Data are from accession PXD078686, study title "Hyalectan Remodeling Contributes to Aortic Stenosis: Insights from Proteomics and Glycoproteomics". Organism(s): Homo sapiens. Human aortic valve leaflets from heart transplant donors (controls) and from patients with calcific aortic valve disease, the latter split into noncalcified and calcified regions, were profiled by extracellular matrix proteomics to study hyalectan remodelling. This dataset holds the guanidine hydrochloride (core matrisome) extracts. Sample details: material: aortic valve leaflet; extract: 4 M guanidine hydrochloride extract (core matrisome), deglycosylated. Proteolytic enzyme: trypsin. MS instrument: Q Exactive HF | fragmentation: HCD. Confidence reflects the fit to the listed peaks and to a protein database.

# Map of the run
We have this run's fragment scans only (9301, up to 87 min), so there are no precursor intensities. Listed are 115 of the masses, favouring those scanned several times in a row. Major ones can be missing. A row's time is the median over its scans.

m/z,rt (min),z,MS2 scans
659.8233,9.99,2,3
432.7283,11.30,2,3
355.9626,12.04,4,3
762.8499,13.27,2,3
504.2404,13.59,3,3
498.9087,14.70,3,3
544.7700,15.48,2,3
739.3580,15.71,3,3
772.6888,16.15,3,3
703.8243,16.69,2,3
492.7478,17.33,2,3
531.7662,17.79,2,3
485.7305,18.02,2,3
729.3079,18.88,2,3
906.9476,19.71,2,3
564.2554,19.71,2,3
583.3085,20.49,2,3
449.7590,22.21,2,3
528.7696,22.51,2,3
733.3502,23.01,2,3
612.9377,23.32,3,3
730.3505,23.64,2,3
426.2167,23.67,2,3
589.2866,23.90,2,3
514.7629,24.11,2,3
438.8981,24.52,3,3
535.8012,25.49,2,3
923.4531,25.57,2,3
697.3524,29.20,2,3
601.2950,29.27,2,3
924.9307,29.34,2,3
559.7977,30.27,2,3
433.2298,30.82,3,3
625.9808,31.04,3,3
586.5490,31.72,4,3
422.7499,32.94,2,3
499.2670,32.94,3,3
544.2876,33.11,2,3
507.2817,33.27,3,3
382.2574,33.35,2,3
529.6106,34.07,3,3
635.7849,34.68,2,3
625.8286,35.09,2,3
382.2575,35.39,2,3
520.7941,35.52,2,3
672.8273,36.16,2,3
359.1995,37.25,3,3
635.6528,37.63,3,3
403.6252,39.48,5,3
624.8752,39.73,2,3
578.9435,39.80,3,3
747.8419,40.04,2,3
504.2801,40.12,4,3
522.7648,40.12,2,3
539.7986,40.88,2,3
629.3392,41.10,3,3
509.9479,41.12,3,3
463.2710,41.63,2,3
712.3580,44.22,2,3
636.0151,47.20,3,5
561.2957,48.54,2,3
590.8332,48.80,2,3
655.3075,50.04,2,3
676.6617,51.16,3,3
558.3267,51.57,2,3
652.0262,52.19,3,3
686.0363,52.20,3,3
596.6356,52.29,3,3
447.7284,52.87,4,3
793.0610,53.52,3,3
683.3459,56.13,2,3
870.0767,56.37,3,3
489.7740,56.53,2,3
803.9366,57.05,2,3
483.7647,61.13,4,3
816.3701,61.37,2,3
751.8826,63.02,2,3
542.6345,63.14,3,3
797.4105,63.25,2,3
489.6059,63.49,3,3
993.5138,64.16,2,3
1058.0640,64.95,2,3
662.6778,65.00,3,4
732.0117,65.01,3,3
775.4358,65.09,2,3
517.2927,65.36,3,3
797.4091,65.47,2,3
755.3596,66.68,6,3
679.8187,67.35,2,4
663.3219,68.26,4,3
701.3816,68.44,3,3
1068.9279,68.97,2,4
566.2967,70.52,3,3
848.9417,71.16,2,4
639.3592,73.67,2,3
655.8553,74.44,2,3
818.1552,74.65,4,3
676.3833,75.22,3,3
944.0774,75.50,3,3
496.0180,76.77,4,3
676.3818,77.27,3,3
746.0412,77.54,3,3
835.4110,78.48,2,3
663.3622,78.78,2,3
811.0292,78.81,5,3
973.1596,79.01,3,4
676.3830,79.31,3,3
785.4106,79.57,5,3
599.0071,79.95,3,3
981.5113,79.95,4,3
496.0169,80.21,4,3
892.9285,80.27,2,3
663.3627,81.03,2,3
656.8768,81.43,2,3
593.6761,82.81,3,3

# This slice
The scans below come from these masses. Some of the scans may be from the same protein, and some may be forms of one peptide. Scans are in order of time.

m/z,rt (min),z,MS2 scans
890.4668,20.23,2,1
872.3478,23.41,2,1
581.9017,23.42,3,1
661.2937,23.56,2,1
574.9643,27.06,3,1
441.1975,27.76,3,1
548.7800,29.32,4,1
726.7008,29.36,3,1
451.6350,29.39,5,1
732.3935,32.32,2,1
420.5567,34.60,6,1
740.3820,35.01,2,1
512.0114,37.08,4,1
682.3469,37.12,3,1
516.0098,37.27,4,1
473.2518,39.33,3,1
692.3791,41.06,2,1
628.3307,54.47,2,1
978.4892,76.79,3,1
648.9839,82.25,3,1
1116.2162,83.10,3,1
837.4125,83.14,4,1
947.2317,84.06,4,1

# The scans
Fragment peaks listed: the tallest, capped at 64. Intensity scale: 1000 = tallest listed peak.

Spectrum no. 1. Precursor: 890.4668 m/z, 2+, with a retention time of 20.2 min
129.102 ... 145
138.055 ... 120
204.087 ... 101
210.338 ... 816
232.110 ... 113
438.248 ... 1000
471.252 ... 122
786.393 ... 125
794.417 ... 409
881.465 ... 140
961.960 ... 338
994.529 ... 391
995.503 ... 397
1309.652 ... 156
Sequences that fit: {"VGGKESEVTVGGLEPGHK": "60%"}
Peak assignments:
438.248: y4
794.417: y8
994.529: y10
1309.652: y13
129.102: a2
881.465: p-H2O²⁺
786.393: b8
471.252: b5

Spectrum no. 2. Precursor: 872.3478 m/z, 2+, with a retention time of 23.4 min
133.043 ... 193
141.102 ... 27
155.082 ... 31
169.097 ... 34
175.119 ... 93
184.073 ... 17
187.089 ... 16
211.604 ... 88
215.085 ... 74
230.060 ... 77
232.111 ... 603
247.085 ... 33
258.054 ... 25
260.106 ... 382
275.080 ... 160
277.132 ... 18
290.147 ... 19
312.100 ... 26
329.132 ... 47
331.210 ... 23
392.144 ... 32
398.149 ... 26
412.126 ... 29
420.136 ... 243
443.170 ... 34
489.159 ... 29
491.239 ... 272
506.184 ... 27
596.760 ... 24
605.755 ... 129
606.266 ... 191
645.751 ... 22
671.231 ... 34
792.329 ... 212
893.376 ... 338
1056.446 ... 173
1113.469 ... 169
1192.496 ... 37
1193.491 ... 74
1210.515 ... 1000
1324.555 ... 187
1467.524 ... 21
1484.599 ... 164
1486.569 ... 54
Sequences that fit: {"C[+57.0215]VC[+57.0215]NPGYTGEDC[+57.0215]GVR": "99%"}
Peak assignments:
1210.515: y11
232.111: a2
260.106: b2
893.376: y8
491.239: y4
420.136: b3
792.329: y7
133.043: a1
606.266: y5
1324.555: y12
1056.446: y9
1113.469: y10
1484.599: y13
275.080: internal-C[+57.0215]N
605.755: y11²⁺
175.119: y1
1193.491: y11-NH3
1192.496: y11-H2O
671.231: b6-NH3
247.085: internal-C[+57.0215]N-CO
392.144: a3
155.082: internal-PG
596.760: y11-H2O²⁺
331.210: y3

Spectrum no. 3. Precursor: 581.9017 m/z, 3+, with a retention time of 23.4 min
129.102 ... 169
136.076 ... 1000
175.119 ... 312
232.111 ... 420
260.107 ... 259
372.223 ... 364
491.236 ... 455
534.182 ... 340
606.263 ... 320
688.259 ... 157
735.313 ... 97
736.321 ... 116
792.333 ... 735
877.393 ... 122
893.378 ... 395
The same neutral mass as scan 2, at another charge and at about the same time. The peaks in common include scan 2's b2, y1, y4, y5, y7 and y8.
Sequences that fit: {"C[+57.0215]VC[+57.0215]NPGYTGEDC[+57.0215]GVR": "99%"}
Peak assignments:
136.076: immonium Y
792.333: y7
491.236: y4
232.111: a2
893.378: y8
534.182: b4
606.263: y5
175.119: y1
260.107: b2
688.259: b6
735.313: y6

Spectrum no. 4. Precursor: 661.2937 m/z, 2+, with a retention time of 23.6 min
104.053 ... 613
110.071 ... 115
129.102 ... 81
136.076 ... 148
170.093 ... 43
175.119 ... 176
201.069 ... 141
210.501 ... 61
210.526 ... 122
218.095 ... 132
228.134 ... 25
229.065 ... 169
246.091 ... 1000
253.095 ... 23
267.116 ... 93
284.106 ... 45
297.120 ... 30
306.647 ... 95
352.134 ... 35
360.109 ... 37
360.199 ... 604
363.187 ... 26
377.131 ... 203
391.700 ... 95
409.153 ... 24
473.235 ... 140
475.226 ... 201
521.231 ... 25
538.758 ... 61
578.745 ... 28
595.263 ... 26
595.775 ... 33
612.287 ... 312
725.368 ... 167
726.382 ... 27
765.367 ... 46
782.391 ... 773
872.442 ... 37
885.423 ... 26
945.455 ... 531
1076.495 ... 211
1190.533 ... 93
Sequences that fit: {"MNMYGLHDGQR": "99%"}
Peak assignments:
246.091: b2
782.391: y7
104.053: immonium M
360.199: y3
945.455: y8
612.287: y5
1076.495: y9
377.131: b3
475.226: y4
175.119: y1
229.065: b2-NH3
725.368: y6
136.076: immonium Y
473.235: y8²⁺
218.095: a2
110.071: immonium H
391.700: y7²⁺
306.647: y5²⁺
1190.533: y10
765.367: y7-NH3
360.109: b3-NH3
352.134: internal-MYG
595.775: y10²⁺
595.263: y5-NH3
363.187: y6²⁺
409.153: internal-NMY
253.095: internal-HD

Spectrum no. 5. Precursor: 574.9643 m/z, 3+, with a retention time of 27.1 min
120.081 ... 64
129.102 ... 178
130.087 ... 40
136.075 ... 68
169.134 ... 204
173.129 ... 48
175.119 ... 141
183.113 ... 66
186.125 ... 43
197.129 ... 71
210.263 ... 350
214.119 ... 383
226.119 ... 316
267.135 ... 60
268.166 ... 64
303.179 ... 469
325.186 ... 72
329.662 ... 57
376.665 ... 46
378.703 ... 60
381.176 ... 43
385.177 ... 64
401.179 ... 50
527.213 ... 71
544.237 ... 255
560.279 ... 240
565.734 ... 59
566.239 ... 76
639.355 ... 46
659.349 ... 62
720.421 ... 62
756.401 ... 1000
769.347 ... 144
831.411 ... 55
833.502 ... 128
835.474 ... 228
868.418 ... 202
Sequences that fit: {"DKDGQPQVVPVAADQR": "99%"}
Peak assignments:
756.401: y7
303.179: y2
226.119: b2-H2O
544.237: b5
560.279: y5
169.134: internal-VP-CO
868.418: b8
769.347: b7
175.119: y1
325.186: internal-PQV
527.213: b5-NH3
197.129: internal-VP
268.166: internal-PVA
385.177: b7²⁺
659.349: y6
378.703: y7²⁺
401.179: y3-NH3
376.665: b7-NH3²⁺

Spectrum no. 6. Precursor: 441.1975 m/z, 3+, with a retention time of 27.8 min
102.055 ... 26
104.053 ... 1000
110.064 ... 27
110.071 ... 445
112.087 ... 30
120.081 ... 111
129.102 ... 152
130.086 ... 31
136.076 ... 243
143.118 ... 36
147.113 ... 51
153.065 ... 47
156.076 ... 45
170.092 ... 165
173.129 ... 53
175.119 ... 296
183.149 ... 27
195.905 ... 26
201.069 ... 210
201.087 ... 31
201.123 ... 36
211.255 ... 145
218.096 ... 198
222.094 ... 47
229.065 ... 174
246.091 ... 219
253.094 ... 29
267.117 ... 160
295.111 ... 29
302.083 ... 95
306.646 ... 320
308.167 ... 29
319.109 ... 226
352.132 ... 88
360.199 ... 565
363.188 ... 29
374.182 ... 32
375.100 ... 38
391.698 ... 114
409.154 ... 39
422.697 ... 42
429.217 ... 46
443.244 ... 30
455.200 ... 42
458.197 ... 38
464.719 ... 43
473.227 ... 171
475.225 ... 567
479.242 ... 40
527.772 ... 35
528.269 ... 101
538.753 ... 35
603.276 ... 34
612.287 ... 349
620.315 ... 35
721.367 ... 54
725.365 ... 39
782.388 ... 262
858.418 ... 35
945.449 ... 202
Same neutral mass as scan 4, at another charge, but 4 min later. Shared peaks include scan 4's y5, y5²⁺, y6, y6²⁺, y7, y7²⁺, y8 and y8²⁺.
Sequences that fit: {"MNMYGLHDGQR": "99%"}
Peak assignments:
104.053: immonium M
475.225: y4
360.199: y3
110.071: immonium H
612.287: y5
306.646: y5²⁺
175.119: y1
782.388: y7
136.076: immonium Y
246.091: b2
945.449: y8
218.096: a2
229.065: b2-NH3
473.227: y8²⁺
267.117: internal-MY-CO
391.698: y7²⁺
352.132: internal-MYG
464.719: y8-NH3²⁺
725.365: y6
409.154: internal-NMY
458.197: y4-NH3
538.753: y9²⁺
112.087: immonium R-NH3
253.094: internal-HD
363.188: y6²⁺
295.111: internal-MY

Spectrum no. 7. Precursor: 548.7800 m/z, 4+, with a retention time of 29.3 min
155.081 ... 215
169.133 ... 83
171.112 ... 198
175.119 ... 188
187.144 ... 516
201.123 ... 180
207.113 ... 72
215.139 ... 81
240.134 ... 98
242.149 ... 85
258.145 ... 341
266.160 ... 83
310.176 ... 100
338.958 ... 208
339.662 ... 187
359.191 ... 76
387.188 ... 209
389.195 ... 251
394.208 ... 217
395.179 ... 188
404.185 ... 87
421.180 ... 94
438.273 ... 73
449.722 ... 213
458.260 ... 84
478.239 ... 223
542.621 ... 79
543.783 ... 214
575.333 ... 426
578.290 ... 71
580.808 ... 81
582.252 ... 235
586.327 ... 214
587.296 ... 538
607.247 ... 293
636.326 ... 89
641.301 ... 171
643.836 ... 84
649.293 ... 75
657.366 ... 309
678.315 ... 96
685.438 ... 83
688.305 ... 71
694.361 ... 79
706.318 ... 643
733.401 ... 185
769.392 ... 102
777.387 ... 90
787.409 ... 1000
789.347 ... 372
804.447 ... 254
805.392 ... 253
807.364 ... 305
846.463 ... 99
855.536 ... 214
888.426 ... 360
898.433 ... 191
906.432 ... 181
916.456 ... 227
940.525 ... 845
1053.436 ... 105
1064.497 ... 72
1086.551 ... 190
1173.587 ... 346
Sequences that fit: {"VPGHEEGVTISGLEPDHKYK": "99%"}
Peak assignments:
787.409: y6
706.318: b7
587.296: y10²⁺
187.144: internal-TI-CO
575.333: y4
888.426: b9-H2O
1173.587: y10
258.145: internal-GVT
607.247: internal-PGHEEG
805.392: b8
916.456: y7
478.239: internal-PDHK
394.208: y6²⁺
155.081: internal-PG
543.783: y9²⁺
449.722: y7-H2O²⁺
387.188: internal-EGVT
171.112: internal-GL
898.433: y7-H2O
1086.551: y9
906.432: b9
201.123: internal-VT
641.301: internal-PDHKY
769.392: y6-H2O
310.176: y2
240.134: internal-GVT-H2O
421.180: internal-PGHE
777.387: a8
643.836: y11²⁺
266.160: internal-HK
169.133: a2
215.139: internal-TI
694.361: y12²⁺
359.191: internal-TISG
649.293: b6
438.273: y3
688.305: b7-H2O
578.290: y10-H2O²⁺

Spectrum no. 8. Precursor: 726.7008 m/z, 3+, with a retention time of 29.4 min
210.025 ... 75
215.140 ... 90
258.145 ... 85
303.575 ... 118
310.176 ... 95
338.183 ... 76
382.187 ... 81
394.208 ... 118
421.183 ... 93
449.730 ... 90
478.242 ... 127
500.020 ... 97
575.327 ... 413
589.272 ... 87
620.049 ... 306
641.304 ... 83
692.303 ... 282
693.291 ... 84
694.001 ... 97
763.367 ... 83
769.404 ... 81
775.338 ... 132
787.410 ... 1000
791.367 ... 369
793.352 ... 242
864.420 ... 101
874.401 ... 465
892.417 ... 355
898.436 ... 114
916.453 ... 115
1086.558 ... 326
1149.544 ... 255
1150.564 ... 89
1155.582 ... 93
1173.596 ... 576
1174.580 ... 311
Sequences that fit: {"VPGHEDGVTISGLEPDHKYK": "99%"}
Peak assignments:
787.410: y6
1173.596: y10
874.401: b9-H2O
575.327: y4
791.367: b8
892.417: b9
1086.558: y9
692.303: b7
1149.544: b12
478.242: internal-PDHK
394.208: y6²⁺
916.453: y7
898.436: y7-H2O
864.420: a9
310.176: y2
1155.582: y10-H2O
421.183: internal-PGHE
215.140: internal-TI
258.145: internal-GVT
641.304: internal-PDHKY
769.404: y6-H2O

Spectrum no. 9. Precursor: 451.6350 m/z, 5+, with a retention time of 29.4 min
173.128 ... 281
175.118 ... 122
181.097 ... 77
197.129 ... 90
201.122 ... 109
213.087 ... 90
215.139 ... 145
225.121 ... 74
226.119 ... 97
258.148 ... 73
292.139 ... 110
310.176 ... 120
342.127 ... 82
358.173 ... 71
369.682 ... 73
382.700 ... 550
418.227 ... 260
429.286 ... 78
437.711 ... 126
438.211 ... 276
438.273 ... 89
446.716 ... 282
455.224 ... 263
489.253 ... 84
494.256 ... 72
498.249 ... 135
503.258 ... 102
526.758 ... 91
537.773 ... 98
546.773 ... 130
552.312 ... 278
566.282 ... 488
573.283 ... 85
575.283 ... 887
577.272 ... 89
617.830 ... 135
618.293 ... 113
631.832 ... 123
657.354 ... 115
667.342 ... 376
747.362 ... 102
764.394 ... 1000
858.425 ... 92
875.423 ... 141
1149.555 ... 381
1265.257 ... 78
Sequences that fit: {"VPGHEDRVTISGLEPDNKYK": "90%"}
Peak assignments:
764.394: y6
382.700: y6²⁺
667.342: y5
552.312: y4
455.224: internal-PDNK
875.423: y7-H2O
310.176: y2
618.293: internal-PDNKY
292.139: internal-PGH
747.362: y6-NH3
197.129: b2
438.273: y3
342.127: internal-EPD
358.173: internal-DNK

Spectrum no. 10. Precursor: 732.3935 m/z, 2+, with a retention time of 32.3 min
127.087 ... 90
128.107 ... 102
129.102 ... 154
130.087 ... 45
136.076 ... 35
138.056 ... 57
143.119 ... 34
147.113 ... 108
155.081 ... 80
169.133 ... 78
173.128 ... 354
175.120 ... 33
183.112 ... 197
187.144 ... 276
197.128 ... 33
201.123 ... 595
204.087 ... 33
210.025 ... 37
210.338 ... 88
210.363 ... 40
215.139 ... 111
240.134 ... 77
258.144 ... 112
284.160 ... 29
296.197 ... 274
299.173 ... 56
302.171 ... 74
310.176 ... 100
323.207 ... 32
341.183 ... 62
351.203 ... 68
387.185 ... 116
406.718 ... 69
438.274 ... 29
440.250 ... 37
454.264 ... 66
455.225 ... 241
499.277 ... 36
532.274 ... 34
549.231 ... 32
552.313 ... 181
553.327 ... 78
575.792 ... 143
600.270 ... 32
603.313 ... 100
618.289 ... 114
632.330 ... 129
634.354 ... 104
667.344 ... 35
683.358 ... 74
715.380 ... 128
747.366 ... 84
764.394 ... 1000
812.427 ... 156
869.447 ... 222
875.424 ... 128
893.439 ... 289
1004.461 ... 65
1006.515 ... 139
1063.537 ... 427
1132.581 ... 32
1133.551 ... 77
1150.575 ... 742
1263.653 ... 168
Compared with scan 9, the neutral mass is about 790.37 Da lighter. Shared peaks include that scan's y2, y3, y4, y5 and y6.
Sequences that fit: {"VTISGLEPDNKYK": "99%"}
Peak assignments:
764.394: y6
1150.575: y10
201.123: b2
1063.537: y9
173.128: a2
893.439: y7
187.144: internal-TI-CO
296.197: b3-H2O
455.225: internal-PDNK
183.112: b2-H2O
552.313: y4
1263.653: y11
129.102: y1-H2O
575.792: y10²⁺
1006.515: y8
632.330: y11²⁺
875.424: y7-H2O
387.185: internal-SGLE
618.289: internal-PDNKY
258.144: internal-ISG
215.139: internal-TI
147.113: y1
310.176: y2
747.366: y6-NH3
553.327: b6-H2O
1133.551: y10-NH3
240.134: internal-ISG-H2O
302.171: internal-TIS
130.087: y1-NH3
440.250: b5-H2O
136.076: immonium Y
667.344: y5
532.274: y9²⁺
197.128: internal-TI-H2O
1132.581: y10-H2O
284.160: internal-TIS-H2O
438.274: y3

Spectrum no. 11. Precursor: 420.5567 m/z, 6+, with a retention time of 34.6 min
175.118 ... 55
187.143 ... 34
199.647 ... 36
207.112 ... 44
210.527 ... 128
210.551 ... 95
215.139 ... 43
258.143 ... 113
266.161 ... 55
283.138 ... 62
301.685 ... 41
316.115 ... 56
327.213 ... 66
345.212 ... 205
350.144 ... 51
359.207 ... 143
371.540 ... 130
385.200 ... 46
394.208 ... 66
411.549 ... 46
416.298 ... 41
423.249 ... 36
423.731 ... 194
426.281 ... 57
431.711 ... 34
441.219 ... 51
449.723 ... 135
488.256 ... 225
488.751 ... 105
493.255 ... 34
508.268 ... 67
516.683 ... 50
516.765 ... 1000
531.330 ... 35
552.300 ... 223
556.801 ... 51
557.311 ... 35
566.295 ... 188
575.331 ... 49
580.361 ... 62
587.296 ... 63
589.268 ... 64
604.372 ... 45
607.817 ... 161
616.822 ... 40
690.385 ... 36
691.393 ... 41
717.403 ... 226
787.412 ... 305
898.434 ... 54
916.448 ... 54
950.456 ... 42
Against scan 7, this peptide measures about 326.21 Da heavier. The peaks in common include scan 7's y4, y6, y6²⁺, y7 and y10²⁺.
Sequences that fit: {"AVRVPGHEEGVTISGLEPDHKYK": "99%"}
Peak assignments:
516.765: b10²⁺
787.412: y6
717.403: b7
488.256: b9²⁺
423.731: b8²⁺
566.295: b11²⁺
607.817: b12-H2O²⁺
359.207: b7²⁺
449.723: y7-H2O²⁺
258.143: internal-GVT
394.208: y6²⁺
327.213: b3
587.296: y10²⁺
580.361: b6
426.281: b4
316.115: internal-EEG
266.161: internal-HK
916.448: y7
898.434: y7-H2O
350.144: internal-PDH
575.331: y4
385.200: y6-H2O²⁺
411.549: b12³⁺
215.139: internal-TI
616.822: b12²⁺
187.143: internal-TI-CO

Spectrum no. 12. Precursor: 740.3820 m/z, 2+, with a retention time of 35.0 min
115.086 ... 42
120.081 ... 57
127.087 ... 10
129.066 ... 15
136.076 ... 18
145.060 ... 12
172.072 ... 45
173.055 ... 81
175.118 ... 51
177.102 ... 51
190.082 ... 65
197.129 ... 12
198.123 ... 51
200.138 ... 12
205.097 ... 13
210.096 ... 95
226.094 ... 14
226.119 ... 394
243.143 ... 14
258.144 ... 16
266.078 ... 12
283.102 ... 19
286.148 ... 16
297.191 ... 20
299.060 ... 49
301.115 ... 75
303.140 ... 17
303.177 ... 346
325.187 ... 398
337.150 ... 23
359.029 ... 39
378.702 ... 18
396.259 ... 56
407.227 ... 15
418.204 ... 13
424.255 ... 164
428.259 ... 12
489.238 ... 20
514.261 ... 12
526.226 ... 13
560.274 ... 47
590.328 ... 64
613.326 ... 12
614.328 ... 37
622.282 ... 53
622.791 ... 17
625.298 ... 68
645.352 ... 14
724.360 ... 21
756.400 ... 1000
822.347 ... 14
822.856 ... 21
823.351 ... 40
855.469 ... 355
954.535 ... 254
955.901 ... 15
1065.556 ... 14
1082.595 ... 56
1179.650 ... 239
Against scan 5, the neutral mass is about 243.12 Da lighter. The peaks in common include scan 5's y1, y2, y5, y7 and y7²⁺. Shifted by that mass: scan 5's b5 to 301.115 (b3 here), b7 to 526.226 (b5 here), b8 to 625.298 (b6 here).
Sequences that fit: {"DGQPQVVPVAADQR": "99%"}
Peak assignments:
756.400: y7
325.187: internal-PQV
226.119: internal-QP
855.469: y8
303.177: y2
954.535: y9
1179.650: y11
424.255: internal-PQVV
173.055: b2
301.115: b3
625.298: b6
590.328: y11²⁺
1082.595: y10
198.123: internal-QP-CO
175.118: y1
560.274: y5
724.360: b7
489.238: y4
283.102: b3-H2O
378.702: y7²⁺
286.148: y2-NH3
645.352: y12-H2O²⁺
1065.556: y10-NH3
418.204: y3
526.226: b5
197.129: internal-VP
145.060: a2

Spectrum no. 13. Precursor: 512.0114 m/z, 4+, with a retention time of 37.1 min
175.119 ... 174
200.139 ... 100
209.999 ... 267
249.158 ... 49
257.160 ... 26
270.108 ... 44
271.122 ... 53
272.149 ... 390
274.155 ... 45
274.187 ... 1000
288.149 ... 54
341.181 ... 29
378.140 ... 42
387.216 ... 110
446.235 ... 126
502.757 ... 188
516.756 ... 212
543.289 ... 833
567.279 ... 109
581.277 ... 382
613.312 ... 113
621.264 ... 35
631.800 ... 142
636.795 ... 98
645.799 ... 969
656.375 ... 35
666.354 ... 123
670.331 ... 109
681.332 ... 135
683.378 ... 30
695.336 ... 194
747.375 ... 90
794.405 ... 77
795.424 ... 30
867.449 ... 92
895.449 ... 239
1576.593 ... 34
Sequences that fit: {"MRVPEGPGAHEEVLPGDVR": "99%"}
Peak assignments:
274.187: y2
645.799: b12²⁺
543.289: y5
272.149: y5²⁺
581.277: b11²⁺
895.449: b9
516.756: b10²⁺
695.336: b13²⁺
175.119: y1
446.235: y4
613.312: b5
387.216: b3
567.279: y10-NH3²⁺
670.331: b6
636.795: b12-H2O²⁺
867.449: y8-NH3
288.149: b2
271.122: b2-NH3
270.108: internal-PGD
656.375: y6
621.264: internal-PGAHEE
257.160: y2-NH3

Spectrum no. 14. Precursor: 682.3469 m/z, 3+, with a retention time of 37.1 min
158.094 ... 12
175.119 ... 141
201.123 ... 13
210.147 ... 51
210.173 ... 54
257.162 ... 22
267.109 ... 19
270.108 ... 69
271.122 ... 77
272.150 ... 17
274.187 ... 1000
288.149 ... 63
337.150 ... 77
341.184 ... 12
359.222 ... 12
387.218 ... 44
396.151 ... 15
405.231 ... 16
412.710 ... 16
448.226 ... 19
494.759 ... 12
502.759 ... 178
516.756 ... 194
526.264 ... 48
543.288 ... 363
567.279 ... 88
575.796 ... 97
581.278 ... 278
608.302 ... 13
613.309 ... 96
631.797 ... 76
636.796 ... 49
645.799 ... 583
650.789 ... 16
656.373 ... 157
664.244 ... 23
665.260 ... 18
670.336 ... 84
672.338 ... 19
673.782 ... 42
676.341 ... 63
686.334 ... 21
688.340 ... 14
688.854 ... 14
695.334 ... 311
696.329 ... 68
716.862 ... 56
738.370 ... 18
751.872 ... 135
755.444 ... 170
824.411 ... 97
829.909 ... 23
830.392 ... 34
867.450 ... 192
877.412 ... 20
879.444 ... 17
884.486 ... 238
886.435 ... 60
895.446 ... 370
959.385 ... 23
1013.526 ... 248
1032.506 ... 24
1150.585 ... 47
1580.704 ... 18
The same neutral mass as scan 13, in a different charge state and at about the same time. Shared peaks include scan 13's b11²⁺, b12²⁺, b13²⁺, y1, y2, y5, y5²⁺ and y6.
Sequences that fit: {"MRVPEGPGAHEEVLPGDVR": "99%"}
Peak assignments:
274.187: y2
645.799: b12²⁺
895.446: b9
543.288: y5
695.334: b13²⁺
581.278: b11²⁺
1013.526: y9
884.486: y8
516.756: b10²⁺
867.450: y8-NH3
755.444: y7
656.373: y6
175.119: y1
751.872: b14²⁺
824.411: b8
575.796: y10²⁺
613.309: b5
567.279: y10-NH3²⁺
670.336: b6
271.122: b2-NH3
270.108: internal-PGD
676.341: p-H2O³⁺
288.149: b2
886.435: b17²⁺
716.862: y14²⁺
636.796: b12-H2O²⁺
526.264: y5-NH3
1150.585: y10
387.218: b3
1032.506: b10
829.909: y16²⁺
257.162: y2-NH3
686.334: b13-H2O²⁺
877.412: b17-H2O²⁺
448.226: b9²⁺
267.109: internal-HE
272.150: y5²⁺
879.444: y17²⁺
412.710: b8²⁺
396.151: internal-HEE
158.094: y1-NH3
359.222: a3

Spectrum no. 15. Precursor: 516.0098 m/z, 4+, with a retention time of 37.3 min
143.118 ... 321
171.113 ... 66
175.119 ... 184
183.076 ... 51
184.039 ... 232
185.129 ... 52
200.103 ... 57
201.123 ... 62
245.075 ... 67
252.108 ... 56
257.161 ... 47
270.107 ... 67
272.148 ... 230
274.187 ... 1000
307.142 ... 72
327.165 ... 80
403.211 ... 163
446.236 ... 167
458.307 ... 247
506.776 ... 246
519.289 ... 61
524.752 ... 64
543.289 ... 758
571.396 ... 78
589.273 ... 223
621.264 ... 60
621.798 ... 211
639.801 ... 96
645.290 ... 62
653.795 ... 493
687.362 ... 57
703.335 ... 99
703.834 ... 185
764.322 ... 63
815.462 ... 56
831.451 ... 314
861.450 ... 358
Compared with scan 14, the neutral mass is about 15.99 Da heavier. The peaks in common include that scan's y1, y2, y5 and y5²⁺. Shifted by that mass, divided by the ion's charge: that scan's b3 to 403.211, b10²⁺ to 524.752, b11²⁺ to 589.273, b12²⁺ to 653.795, b13²⁺ to 703.335.
Sequences that fit: {"M[+15.9949]RVPEGPGAHEEVLPGDVR": "99%"}
Peak assignments:
274.187: y2
543.289: y5
653.795: b12²⁺
272.148: y5²⁺
589.273: b11²⁺
175.119: y1
446.236: y4
403.211: b3
703.335: b13²⁺
270.107: internal-PGD
524.752: b10²⁺
621.264: internal-PGAHEE
257.161: y2-NH3

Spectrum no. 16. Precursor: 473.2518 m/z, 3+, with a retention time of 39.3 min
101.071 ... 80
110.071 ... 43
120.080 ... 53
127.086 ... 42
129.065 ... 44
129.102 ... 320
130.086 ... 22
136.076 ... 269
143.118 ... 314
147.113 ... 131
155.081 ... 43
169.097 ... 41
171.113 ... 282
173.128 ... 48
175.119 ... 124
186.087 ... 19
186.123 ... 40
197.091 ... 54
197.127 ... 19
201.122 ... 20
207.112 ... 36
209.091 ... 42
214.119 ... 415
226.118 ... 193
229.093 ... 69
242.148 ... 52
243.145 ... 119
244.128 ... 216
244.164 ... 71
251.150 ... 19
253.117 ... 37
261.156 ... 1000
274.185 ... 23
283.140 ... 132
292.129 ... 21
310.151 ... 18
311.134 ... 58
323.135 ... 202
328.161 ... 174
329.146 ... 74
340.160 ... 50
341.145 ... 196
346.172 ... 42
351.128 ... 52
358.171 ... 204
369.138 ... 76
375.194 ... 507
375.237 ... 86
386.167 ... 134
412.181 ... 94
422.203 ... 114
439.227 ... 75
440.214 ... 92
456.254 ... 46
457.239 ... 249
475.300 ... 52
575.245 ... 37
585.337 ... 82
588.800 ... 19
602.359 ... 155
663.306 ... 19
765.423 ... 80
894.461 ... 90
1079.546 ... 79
Sequences that fit: {"GLAPGQEYQVTVR": "99%"}
Peak assignments:
143.118: a2
171.113: b2
136.076: immonium Y
226.118: internal-APG
602.359: y5
283.140: internal-PGQ
175.119: y1
412.181: internal-PGQE
894.461: y7
375.237: y3
585.337: y5-NH3
101.071: immonium Q
765.423: y6
1079.546: y9
439.227: y7-NH3²⁺
242.148: b3
575.245: internal-PGQEY
274.185: y2
588.800: y10²⁺

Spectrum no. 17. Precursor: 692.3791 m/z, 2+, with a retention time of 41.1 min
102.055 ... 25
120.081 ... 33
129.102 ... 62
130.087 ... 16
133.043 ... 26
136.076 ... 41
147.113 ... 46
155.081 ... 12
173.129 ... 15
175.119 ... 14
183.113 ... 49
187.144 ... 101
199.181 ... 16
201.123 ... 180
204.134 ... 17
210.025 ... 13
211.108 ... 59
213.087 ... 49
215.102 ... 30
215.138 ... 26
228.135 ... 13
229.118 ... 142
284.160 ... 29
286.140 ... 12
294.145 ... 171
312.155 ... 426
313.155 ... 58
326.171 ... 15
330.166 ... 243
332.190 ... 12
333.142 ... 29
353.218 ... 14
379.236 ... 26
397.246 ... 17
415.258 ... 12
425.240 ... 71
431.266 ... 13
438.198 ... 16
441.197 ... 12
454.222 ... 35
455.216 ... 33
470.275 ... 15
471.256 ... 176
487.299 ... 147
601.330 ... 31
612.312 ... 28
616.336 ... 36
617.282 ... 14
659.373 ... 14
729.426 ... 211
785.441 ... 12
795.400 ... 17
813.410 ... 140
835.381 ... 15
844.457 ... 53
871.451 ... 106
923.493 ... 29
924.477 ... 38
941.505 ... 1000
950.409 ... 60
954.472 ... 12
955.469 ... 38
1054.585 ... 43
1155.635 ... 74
Sequences that fit: {"EVTIPDLEPSRK": "99%"}
Peak assignments:
941.505: y8
312.155: b3-H2O
330.166: b3
729.426: y6
201.123: a2
471.256: y8²⁺
487.299: y4
229.118: b2
187.144: internal-TI-CO
1155.635: y10
425.240: b4-H2O
129.102: y1-H2O
211.108: b2-H2O
844.457: y7
213.087: internal-PD
147.113: y1
1054.585: y9
924.477: y8-NH3
616.336: y5
455.216: internal-PDLE
923.493: y8-H2O
215.138: internal-TI
102.055: a1
130.087: y1-NH3
326.171: internal-IPD
470.275: y4-NH3

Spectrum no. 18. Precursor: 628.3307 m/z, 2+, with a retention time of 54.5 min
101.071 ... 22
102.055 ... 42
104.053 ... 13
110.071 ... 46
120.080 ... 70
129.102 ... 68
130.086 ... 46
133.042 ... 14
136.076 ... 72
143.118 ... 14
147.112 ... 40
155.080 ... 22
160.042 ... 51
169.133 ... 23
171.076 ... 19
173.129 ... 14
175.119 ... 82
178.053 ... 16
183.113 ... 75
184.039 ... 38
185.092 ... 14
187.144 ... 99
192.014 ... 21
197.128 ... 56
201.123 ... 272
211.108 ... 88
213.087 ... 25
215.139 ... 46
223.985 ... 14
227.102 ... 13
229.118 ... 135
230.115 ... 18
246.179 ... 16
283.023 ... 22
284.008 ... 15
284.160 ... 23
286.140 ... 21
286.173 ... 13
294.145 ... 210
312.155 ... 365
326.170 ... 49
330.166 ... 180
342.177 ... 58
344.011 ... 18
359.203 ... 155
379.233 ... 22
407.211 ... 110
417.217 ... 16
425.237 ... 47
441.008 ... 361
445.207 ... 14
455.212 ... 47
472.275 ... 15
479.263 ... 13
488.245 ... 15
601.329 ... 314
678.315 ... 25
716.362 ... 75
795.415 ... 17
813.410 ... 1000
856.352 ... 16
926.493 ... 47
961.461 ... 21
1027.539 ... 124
Relative to scan 17, this peptide measures about 128.10 Da lighter. Shared peaks include scan 17's b2 and b3. Shifted by that mass: scan 17's y4 to 359.203 (y3 here), y5 to 488.245 (y4 here), y6 to 601.329 (y5 here), y7 to 716.362 (y6 here), y8 to 813.410 (y7 here).
Sequences that fit: {"EVTIPDLEPSR": "99%"}
Peak assignments:
813.410: y7
312.155: b3-H2O
601.329: y5
201.123: a2
330.166: b3
359.203: y3
229.118: b2
1027.539: y9
407.211: y7²⁺
187.144: internal-TI-CO
211.108: b2-H2O
175.119: y1
716.362: y6
342.177: y3-NH3
197.128: internal-TI-H2O
326.170: internal-IPD
926.493: y8
455.212: internal-PDLE
425.237: b4-H2O
215.139: internal-TI
102.055: a1
213.087: internal-PD
488.245: y4
185.092: internal-PS
227.102: internal-EP

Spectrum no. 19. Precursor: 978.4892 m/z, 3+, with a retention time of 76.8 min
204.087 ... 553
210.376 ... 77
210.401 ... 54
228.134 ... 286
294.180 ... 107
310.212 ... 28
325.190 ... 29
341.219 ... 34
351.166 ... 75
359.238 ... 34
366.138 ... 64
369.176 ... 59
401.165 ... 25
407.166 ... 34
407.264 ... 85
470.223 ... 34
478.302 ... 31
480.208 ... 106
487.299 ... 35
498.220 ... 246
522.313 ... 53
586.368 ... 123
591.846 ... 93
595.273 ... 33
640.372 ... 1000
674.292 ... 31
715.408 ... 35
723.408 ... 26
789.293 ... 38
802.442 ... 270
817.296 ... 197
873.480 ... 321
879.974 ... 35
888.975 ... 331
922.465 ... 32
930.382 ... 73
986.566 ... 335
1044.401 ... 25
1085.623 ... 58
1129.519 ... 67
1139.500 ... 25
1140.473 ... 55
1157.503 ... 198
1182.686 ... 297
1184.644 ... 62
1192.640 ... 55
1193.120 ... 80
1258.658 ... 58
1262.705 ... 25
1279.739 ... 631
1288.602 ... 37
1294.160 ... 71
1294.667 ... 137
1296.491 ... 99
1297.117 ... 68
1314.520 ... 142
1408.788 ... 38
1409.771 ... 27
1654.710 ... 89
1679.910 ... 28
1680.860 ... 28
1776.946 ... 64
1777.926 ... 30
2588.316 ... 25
Sequences that fit: {"INLPPSTGC[+57.0215]GC[+57.0215]PP[+15.9949]GTEPPVLASEVQALR": "70%"}
Peak assignments:
640.372: y12²⁺
1279.739: y12
986.566: y9
888.975: y17²⁺
873.480: y8
1182.686: y11
228.134: b2
802.442: y7
498.220: internal-PP[+15.9949]GTE
1157.503: b11
586.368: y5
294.180: internal-PPV
591.846: y11²⁺
1654.710: b16
407.264: internal-PPVL
1297.117: y25²⁺
1129.519: a11
1776.946: y17
369.176: internal-PP[+15.9949]GT
1085.623: y10
1140.473: b11-NH3
1408.788: y13
1288.602: y25-NH3²⁺
879.974: y17-H2O²⁺
487.299: y4
715.408: y6
359.238: y3
341.219: b3
595.273: internal-PP[+15.9949]GTEP
478.302: internal-PPVLA
310.212: internal-PVL
1679.910: y16
723.408: b7
1139.500: b11-H2O
1262.705: y12-NH3
401.165: internal-P[+15.9949]GTE

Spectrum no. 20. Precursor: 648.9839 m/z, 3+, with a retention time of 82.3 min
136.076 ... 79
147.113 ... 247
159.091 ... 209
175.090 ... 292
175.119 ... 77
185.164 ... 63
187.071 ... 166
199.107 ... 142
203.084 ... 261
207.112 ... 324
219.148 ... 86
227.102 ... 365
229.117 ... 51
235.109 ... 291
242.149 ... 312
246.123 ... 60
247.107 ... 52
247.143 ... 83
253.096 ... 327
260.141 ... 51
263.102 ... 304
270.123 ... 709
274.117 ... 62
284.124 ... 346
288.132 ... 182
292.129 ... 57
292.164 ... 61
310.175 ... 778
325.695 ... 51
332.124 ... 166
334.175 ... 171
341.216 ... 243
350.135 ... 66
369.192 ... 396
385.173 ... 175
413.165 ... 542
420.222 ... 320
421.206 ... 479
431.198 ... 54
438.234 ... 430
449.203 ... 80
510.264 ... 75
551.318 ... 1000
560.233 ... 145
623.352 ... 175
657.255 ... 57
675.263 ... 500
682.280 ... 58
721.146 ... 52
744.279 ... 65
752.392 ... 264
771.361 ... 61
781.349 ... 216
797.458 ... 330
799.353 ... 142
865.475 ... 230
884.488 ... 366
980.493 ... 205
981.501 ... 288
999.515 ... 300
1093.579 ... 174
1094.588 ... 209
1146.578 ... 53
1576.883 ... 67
Sequences that fit: {"WTVPEGEFDSFVIQYK": "99%"}
Peak assignments:
551.318: y4
310.175: y2
270.123: b2-H2O
413.165: internal-PEGE
675.263: internal-PEGEFD
421.206: y3-NH3
438.234: y3
369.192: b3-H2O
884.488: y7
227.102: internal-PE
284.124: internal-PEG
797.458: y6
207.112: internal-SF-CO
420.222: y3-H2O
242.149: internal-IQ
263.102: internal-FD
999.515: y8
235.109: internal-SF
981.501: y8-H2O
147.113: y1
341.216: internal-VIQ
781.349: b7-H2O
159.091: immonium W
288.132: b2
334.175: internal-SFV
187.071: internal-EG
332.124: internal-FDS-H2O
560.233: internal-PEGEF
799.353: b7
199.107: internal-PE-CO
219.148: internal-FV-CO
247.143: internal-FV
449.203: internal-DSFV
136.076: immonium Y
350.135: internal-FDS
292.164: y2-H2O
771.361: y13-NH3²⁺
292.129: internal-QY
1146.578: y9
325.695: y5²⁺
260.141: a2
Looks chimeric with: MALDIEIATYR/2 at m/z 648.34, with y1 175.119, b2 203.084, b4 431.198, y4 510.264, y5 623.352, y6 752.392, y7 865.475

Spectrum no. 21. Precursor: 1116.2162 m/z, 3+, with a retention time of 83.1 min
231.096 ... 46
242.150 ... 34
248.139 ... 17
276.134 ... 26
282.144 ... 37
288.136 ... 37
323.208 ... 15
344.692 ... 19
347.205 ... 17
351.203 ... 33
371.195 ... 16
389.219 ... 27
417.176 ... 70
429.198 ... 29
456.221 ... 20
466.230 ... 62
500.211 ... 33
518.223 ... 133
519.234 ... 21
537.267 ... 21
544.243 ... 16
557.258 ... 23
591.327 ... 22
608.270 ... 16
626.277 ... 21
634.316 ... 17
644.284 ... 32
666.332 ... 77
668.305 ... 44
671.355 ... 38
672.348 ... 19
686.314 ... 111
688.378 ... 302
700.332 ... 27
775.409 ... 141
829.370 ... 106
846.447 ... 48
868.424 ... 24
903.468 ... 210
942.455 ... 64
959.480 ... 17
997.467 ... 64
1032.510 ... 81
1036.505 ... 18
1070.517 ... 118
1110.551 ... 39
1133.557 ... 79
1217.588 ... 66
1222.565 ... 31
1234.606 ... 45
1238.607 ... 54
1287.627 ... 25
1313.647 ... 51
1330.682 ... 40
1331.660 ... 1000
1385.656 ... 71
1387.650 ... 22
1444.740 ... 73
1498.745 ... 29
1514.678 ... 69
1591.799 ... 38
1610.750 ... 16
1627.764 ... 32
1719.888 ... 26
Sequences that fit: {"TEWTPAPGPVDAYEIQFIPTTEGASPPFTAR": "99%"}
Peak assignments:
1331.660: y13
688.378: y6
903.468: y9
775.409: y7
518.223: b4
686.314: b6
1032.510: y10
1133.557: y11
666.332: y13²⁺
1444.740: y14
417.176: b3
1514.678: b14
1217.588: y12-NH3
466.230: internal-PGPVD
1313.647: y13-H2O
846.447: y8
231.096: b2
1234.606: y12
668.305: b6-H2O
1591.799: y15
671.355: y6-NH3
282.144: internal-SPP
288.136: internal-WT
242.150: internal-IQ
351.203: internal-PGPV
500.211: b4-H2O
1627.764: b15
1222.565: b12
429.198: internal-PTTE
389.219: internal-IQF
276.134: internal-QF
557.258: internal-PTTEGA
591.327: y5
537.267: internal-PGPVDA
456.221: internal-WTPA
344.692: y6²⁺
1036.505: b10
248.139: internal-QF-CO
347.205: y3
371.195: internal-EIQ

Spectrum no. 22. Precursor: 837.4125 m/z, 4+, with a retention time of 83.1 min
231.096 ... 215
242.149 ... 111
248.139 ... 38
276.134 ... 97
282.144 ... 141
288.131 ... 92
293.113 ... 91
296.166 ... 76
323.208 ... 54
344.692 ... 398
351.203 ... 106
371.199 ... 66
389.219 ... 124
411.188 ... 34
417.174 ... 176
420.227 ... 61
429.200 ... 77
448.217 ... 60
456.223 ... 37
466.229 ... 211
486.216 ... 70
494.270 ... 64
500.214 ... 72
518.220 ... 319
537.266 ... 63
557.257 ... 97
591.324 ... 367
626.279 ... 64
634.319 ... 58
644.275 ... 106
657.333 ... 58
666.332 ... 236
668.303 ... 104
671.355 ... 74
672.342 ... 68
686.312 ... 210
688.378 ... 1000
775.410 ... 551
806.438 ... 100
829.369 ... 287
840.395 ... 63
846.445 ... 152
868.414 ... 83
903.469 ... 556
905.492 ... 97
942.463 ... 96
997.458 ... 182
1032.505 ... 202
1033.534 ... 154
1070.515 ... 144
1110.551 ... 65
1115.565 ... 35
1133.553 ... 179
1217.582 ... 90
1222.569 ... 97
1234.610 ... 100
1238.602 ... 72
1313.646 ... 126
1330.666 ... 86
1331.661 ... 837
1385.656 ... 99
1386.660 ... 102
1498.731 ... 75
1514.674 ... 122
Same neutral mass as scan 21, in a different charge state and at about the same time. Shared peaks include scan 21's y7, y8, y9, y10, y11, y12, y13 and y13²⁺.
Sequences that fit: {"TEWTPAPGPVDAYEIQFIPTTEGASPPFTAR": "99%"}
Peak assignments:
688.378: y6
1331.661: y13
903.469: y9
775.410: y7
344.692: y6²⁺
591.324: y5
518.220: b4
666.332: y13²⁺
231.096: b2
466.229: internal-PGPVD
686.312: b6
1032.505: y10
1133.553: y11
417.174: b3
846.445: y8
282.144: internal-SPP
1313.646: y13-H2O
389.219: internal-IQF
1514.674: b14
242.149: internal-IQ
351.203: internal-PGPV
668.303: b6-H2O
1386.660: b13 iso1
1234.610: y12
1385.656: b13
276.134: internal-QF
557.257: internal-PTTEGA
1222.569: b12
288.131: internal-WT
293.113: internal-YE
1217.582: y12-NH3
429.200: internal-PTTE
296.166: y5²⁺
671.355: y6-NH3
500.214: b4-H2O
486.216: internal-PTTEG
494.270: y4
840.395: b8
537.266: internal-PGPVDA
657.333: y13-H2O²⁺
248.139: internal-QF-CO
456.223: internal-WTPA
1115.565: y11-H2O

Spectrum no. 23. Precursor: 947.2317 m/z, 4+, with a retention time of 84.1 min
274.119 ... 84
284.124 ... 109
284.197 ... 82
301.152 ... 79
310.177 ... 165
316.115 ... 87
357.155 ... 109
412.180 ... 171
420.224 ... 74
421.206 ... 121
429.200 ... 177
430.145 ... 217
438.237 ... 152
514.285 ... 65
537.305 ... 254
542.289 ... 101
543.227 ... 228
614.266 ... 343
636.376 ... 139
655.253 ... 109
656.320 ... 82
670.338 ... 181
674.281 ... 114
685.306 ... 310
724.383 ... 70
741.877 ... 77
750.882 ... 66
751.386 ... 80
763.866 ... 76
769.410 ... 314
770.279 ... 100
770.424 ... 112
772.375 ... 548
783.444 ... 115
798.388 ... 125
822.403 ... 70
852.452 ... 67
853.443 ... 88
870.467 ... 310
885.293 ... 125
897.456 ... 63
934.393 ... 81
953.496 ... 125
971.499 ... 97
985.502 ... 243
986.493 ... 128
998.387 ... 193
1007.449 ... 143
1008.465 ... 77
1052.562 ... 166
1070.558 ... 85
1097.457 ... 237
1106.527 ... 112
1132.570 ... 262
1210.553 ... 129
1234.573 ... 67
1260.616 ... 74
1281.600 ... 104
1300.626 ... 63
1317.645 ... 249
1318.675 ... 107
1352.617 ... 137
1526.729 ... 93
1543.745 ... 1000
Sequences that fit: {"LGEELQVTTVTQNSVGLSWTVPEGQFDSFVVQYK": "99%"}
Peak assignments:
1543.745: y13
772.375: y13²⁺
769.410: b7
870.467: b8
1132.570: y9
537.305: y4
1317.645: y11
985.502: y8
670.338: b6
429.200: b4
412.180: internal-PEGQ
1052.562: b10-H2O
310.177: y2
438.237: y3
636.376: y5
953.496: b9-H2O
421.206: y3-NH3
783.444: y6
674.281: internal-PEGQFD
284.124: internal-PEG
542.289: b5
971.499: b9
1526.729: y13-NH3
853.443: b8-NH3
316.115: internal-GEE
1070.558: b10
274.119: internal-SW
751.386: b7-H2O
301.152: internal-NSV
763.866: y13-NH3²⁺
1260.616: y10
420.224: y3-H2O
852.452: b8-H2O
514.285: a5
1300.626: y11-NH3

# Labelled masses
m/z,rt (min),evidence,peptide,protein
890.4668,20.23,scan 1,VGGKESEVTVGGLEPGHK (uncertain),"TNXB, if the peptide is right"
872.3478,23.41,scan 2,C[+57.0215]VC[+57.0215]NPGYTGEDC[+57.0215]GVR,TNXB
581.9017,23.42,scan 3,C[+57.0215]VC[+57.0215]NPGYTGEDC[+57.0215]GVR,TNXB
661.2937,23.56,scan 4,MNMYGLHDGQR,TNXB
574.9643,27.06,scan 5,DKDGQPQVVPVAADQR,TNXB
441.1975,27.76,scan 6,MNMYGLHDGQR,TNXB
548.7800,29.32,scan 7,VPGHEEGVTISGLEPDHKYK,TNXB
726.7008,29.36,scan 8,VPGHEDGVTISGLEPDHKYK,TNXB
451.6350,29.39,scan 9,VPGHEDRVTISGLEPDNKYK,TNXB
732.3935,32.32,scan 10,VTISGLEPDNKYK,TNXB
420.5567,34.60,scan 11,AVRVPGHEEGVTISGLEPDHKYK,TNXB
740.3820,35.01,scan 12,DGQPQVVPVAADQR,TNXB
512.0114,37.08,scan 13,MRVPEGPGAHEEVLPGDVR,TNXB
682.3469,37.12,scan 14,MRVPEGPGAHEEVLPGDVR,TNXB
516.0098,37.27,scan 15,M[+15.9949]RVPEGPGAHEEVLPGDVR,TNXB
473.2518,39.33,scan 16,GLAPGQEYQVTVR,TNXB
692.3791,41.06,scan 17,EVTIPDLEPSRK,TNXB
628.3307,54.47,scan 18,EVTIPDLEPSR,TNXB
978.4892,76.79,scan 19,INLPPSTGC[+57.0215]GC[+57.0215]PP[+15.9949]GTEPPVLASEVQALR (uncertain),"TNXB, if the peptide is right"
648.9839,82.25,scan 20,WTVPEGEFDSFVIQYK,TNXB
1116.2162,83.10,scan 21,TEWTPAPGPVDAYEIQFIPTTEGASPPFTAR,TNXB
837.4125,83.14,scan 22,TEWTPAPGPVDAYEIQFIPTTEGASPPFTAR,TNXB
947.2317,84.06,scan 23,LGEELQVTTVTQNSVGLSWTVPEGQFDSFVVQYK,TNXB

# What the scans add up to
- Scans 2, 3, 4, 5, 6, 7, 8, 9, 10, 11, 12, 13, 14, 15, 16, 17, 18, 20, 21, 22 and 23: 16 peptides of Tenascin-X (TNXB, P22105). These scans cover residues 295-309, 767-797, 809-821, 995-1013, 1082-1097, 1510-1525, 1540-1550, 1629-1640, 1778-1811, 2030-2052, 2240-2259 and 2349-2368 of its 4244 residues. Scans 1 and 19 may belong here too.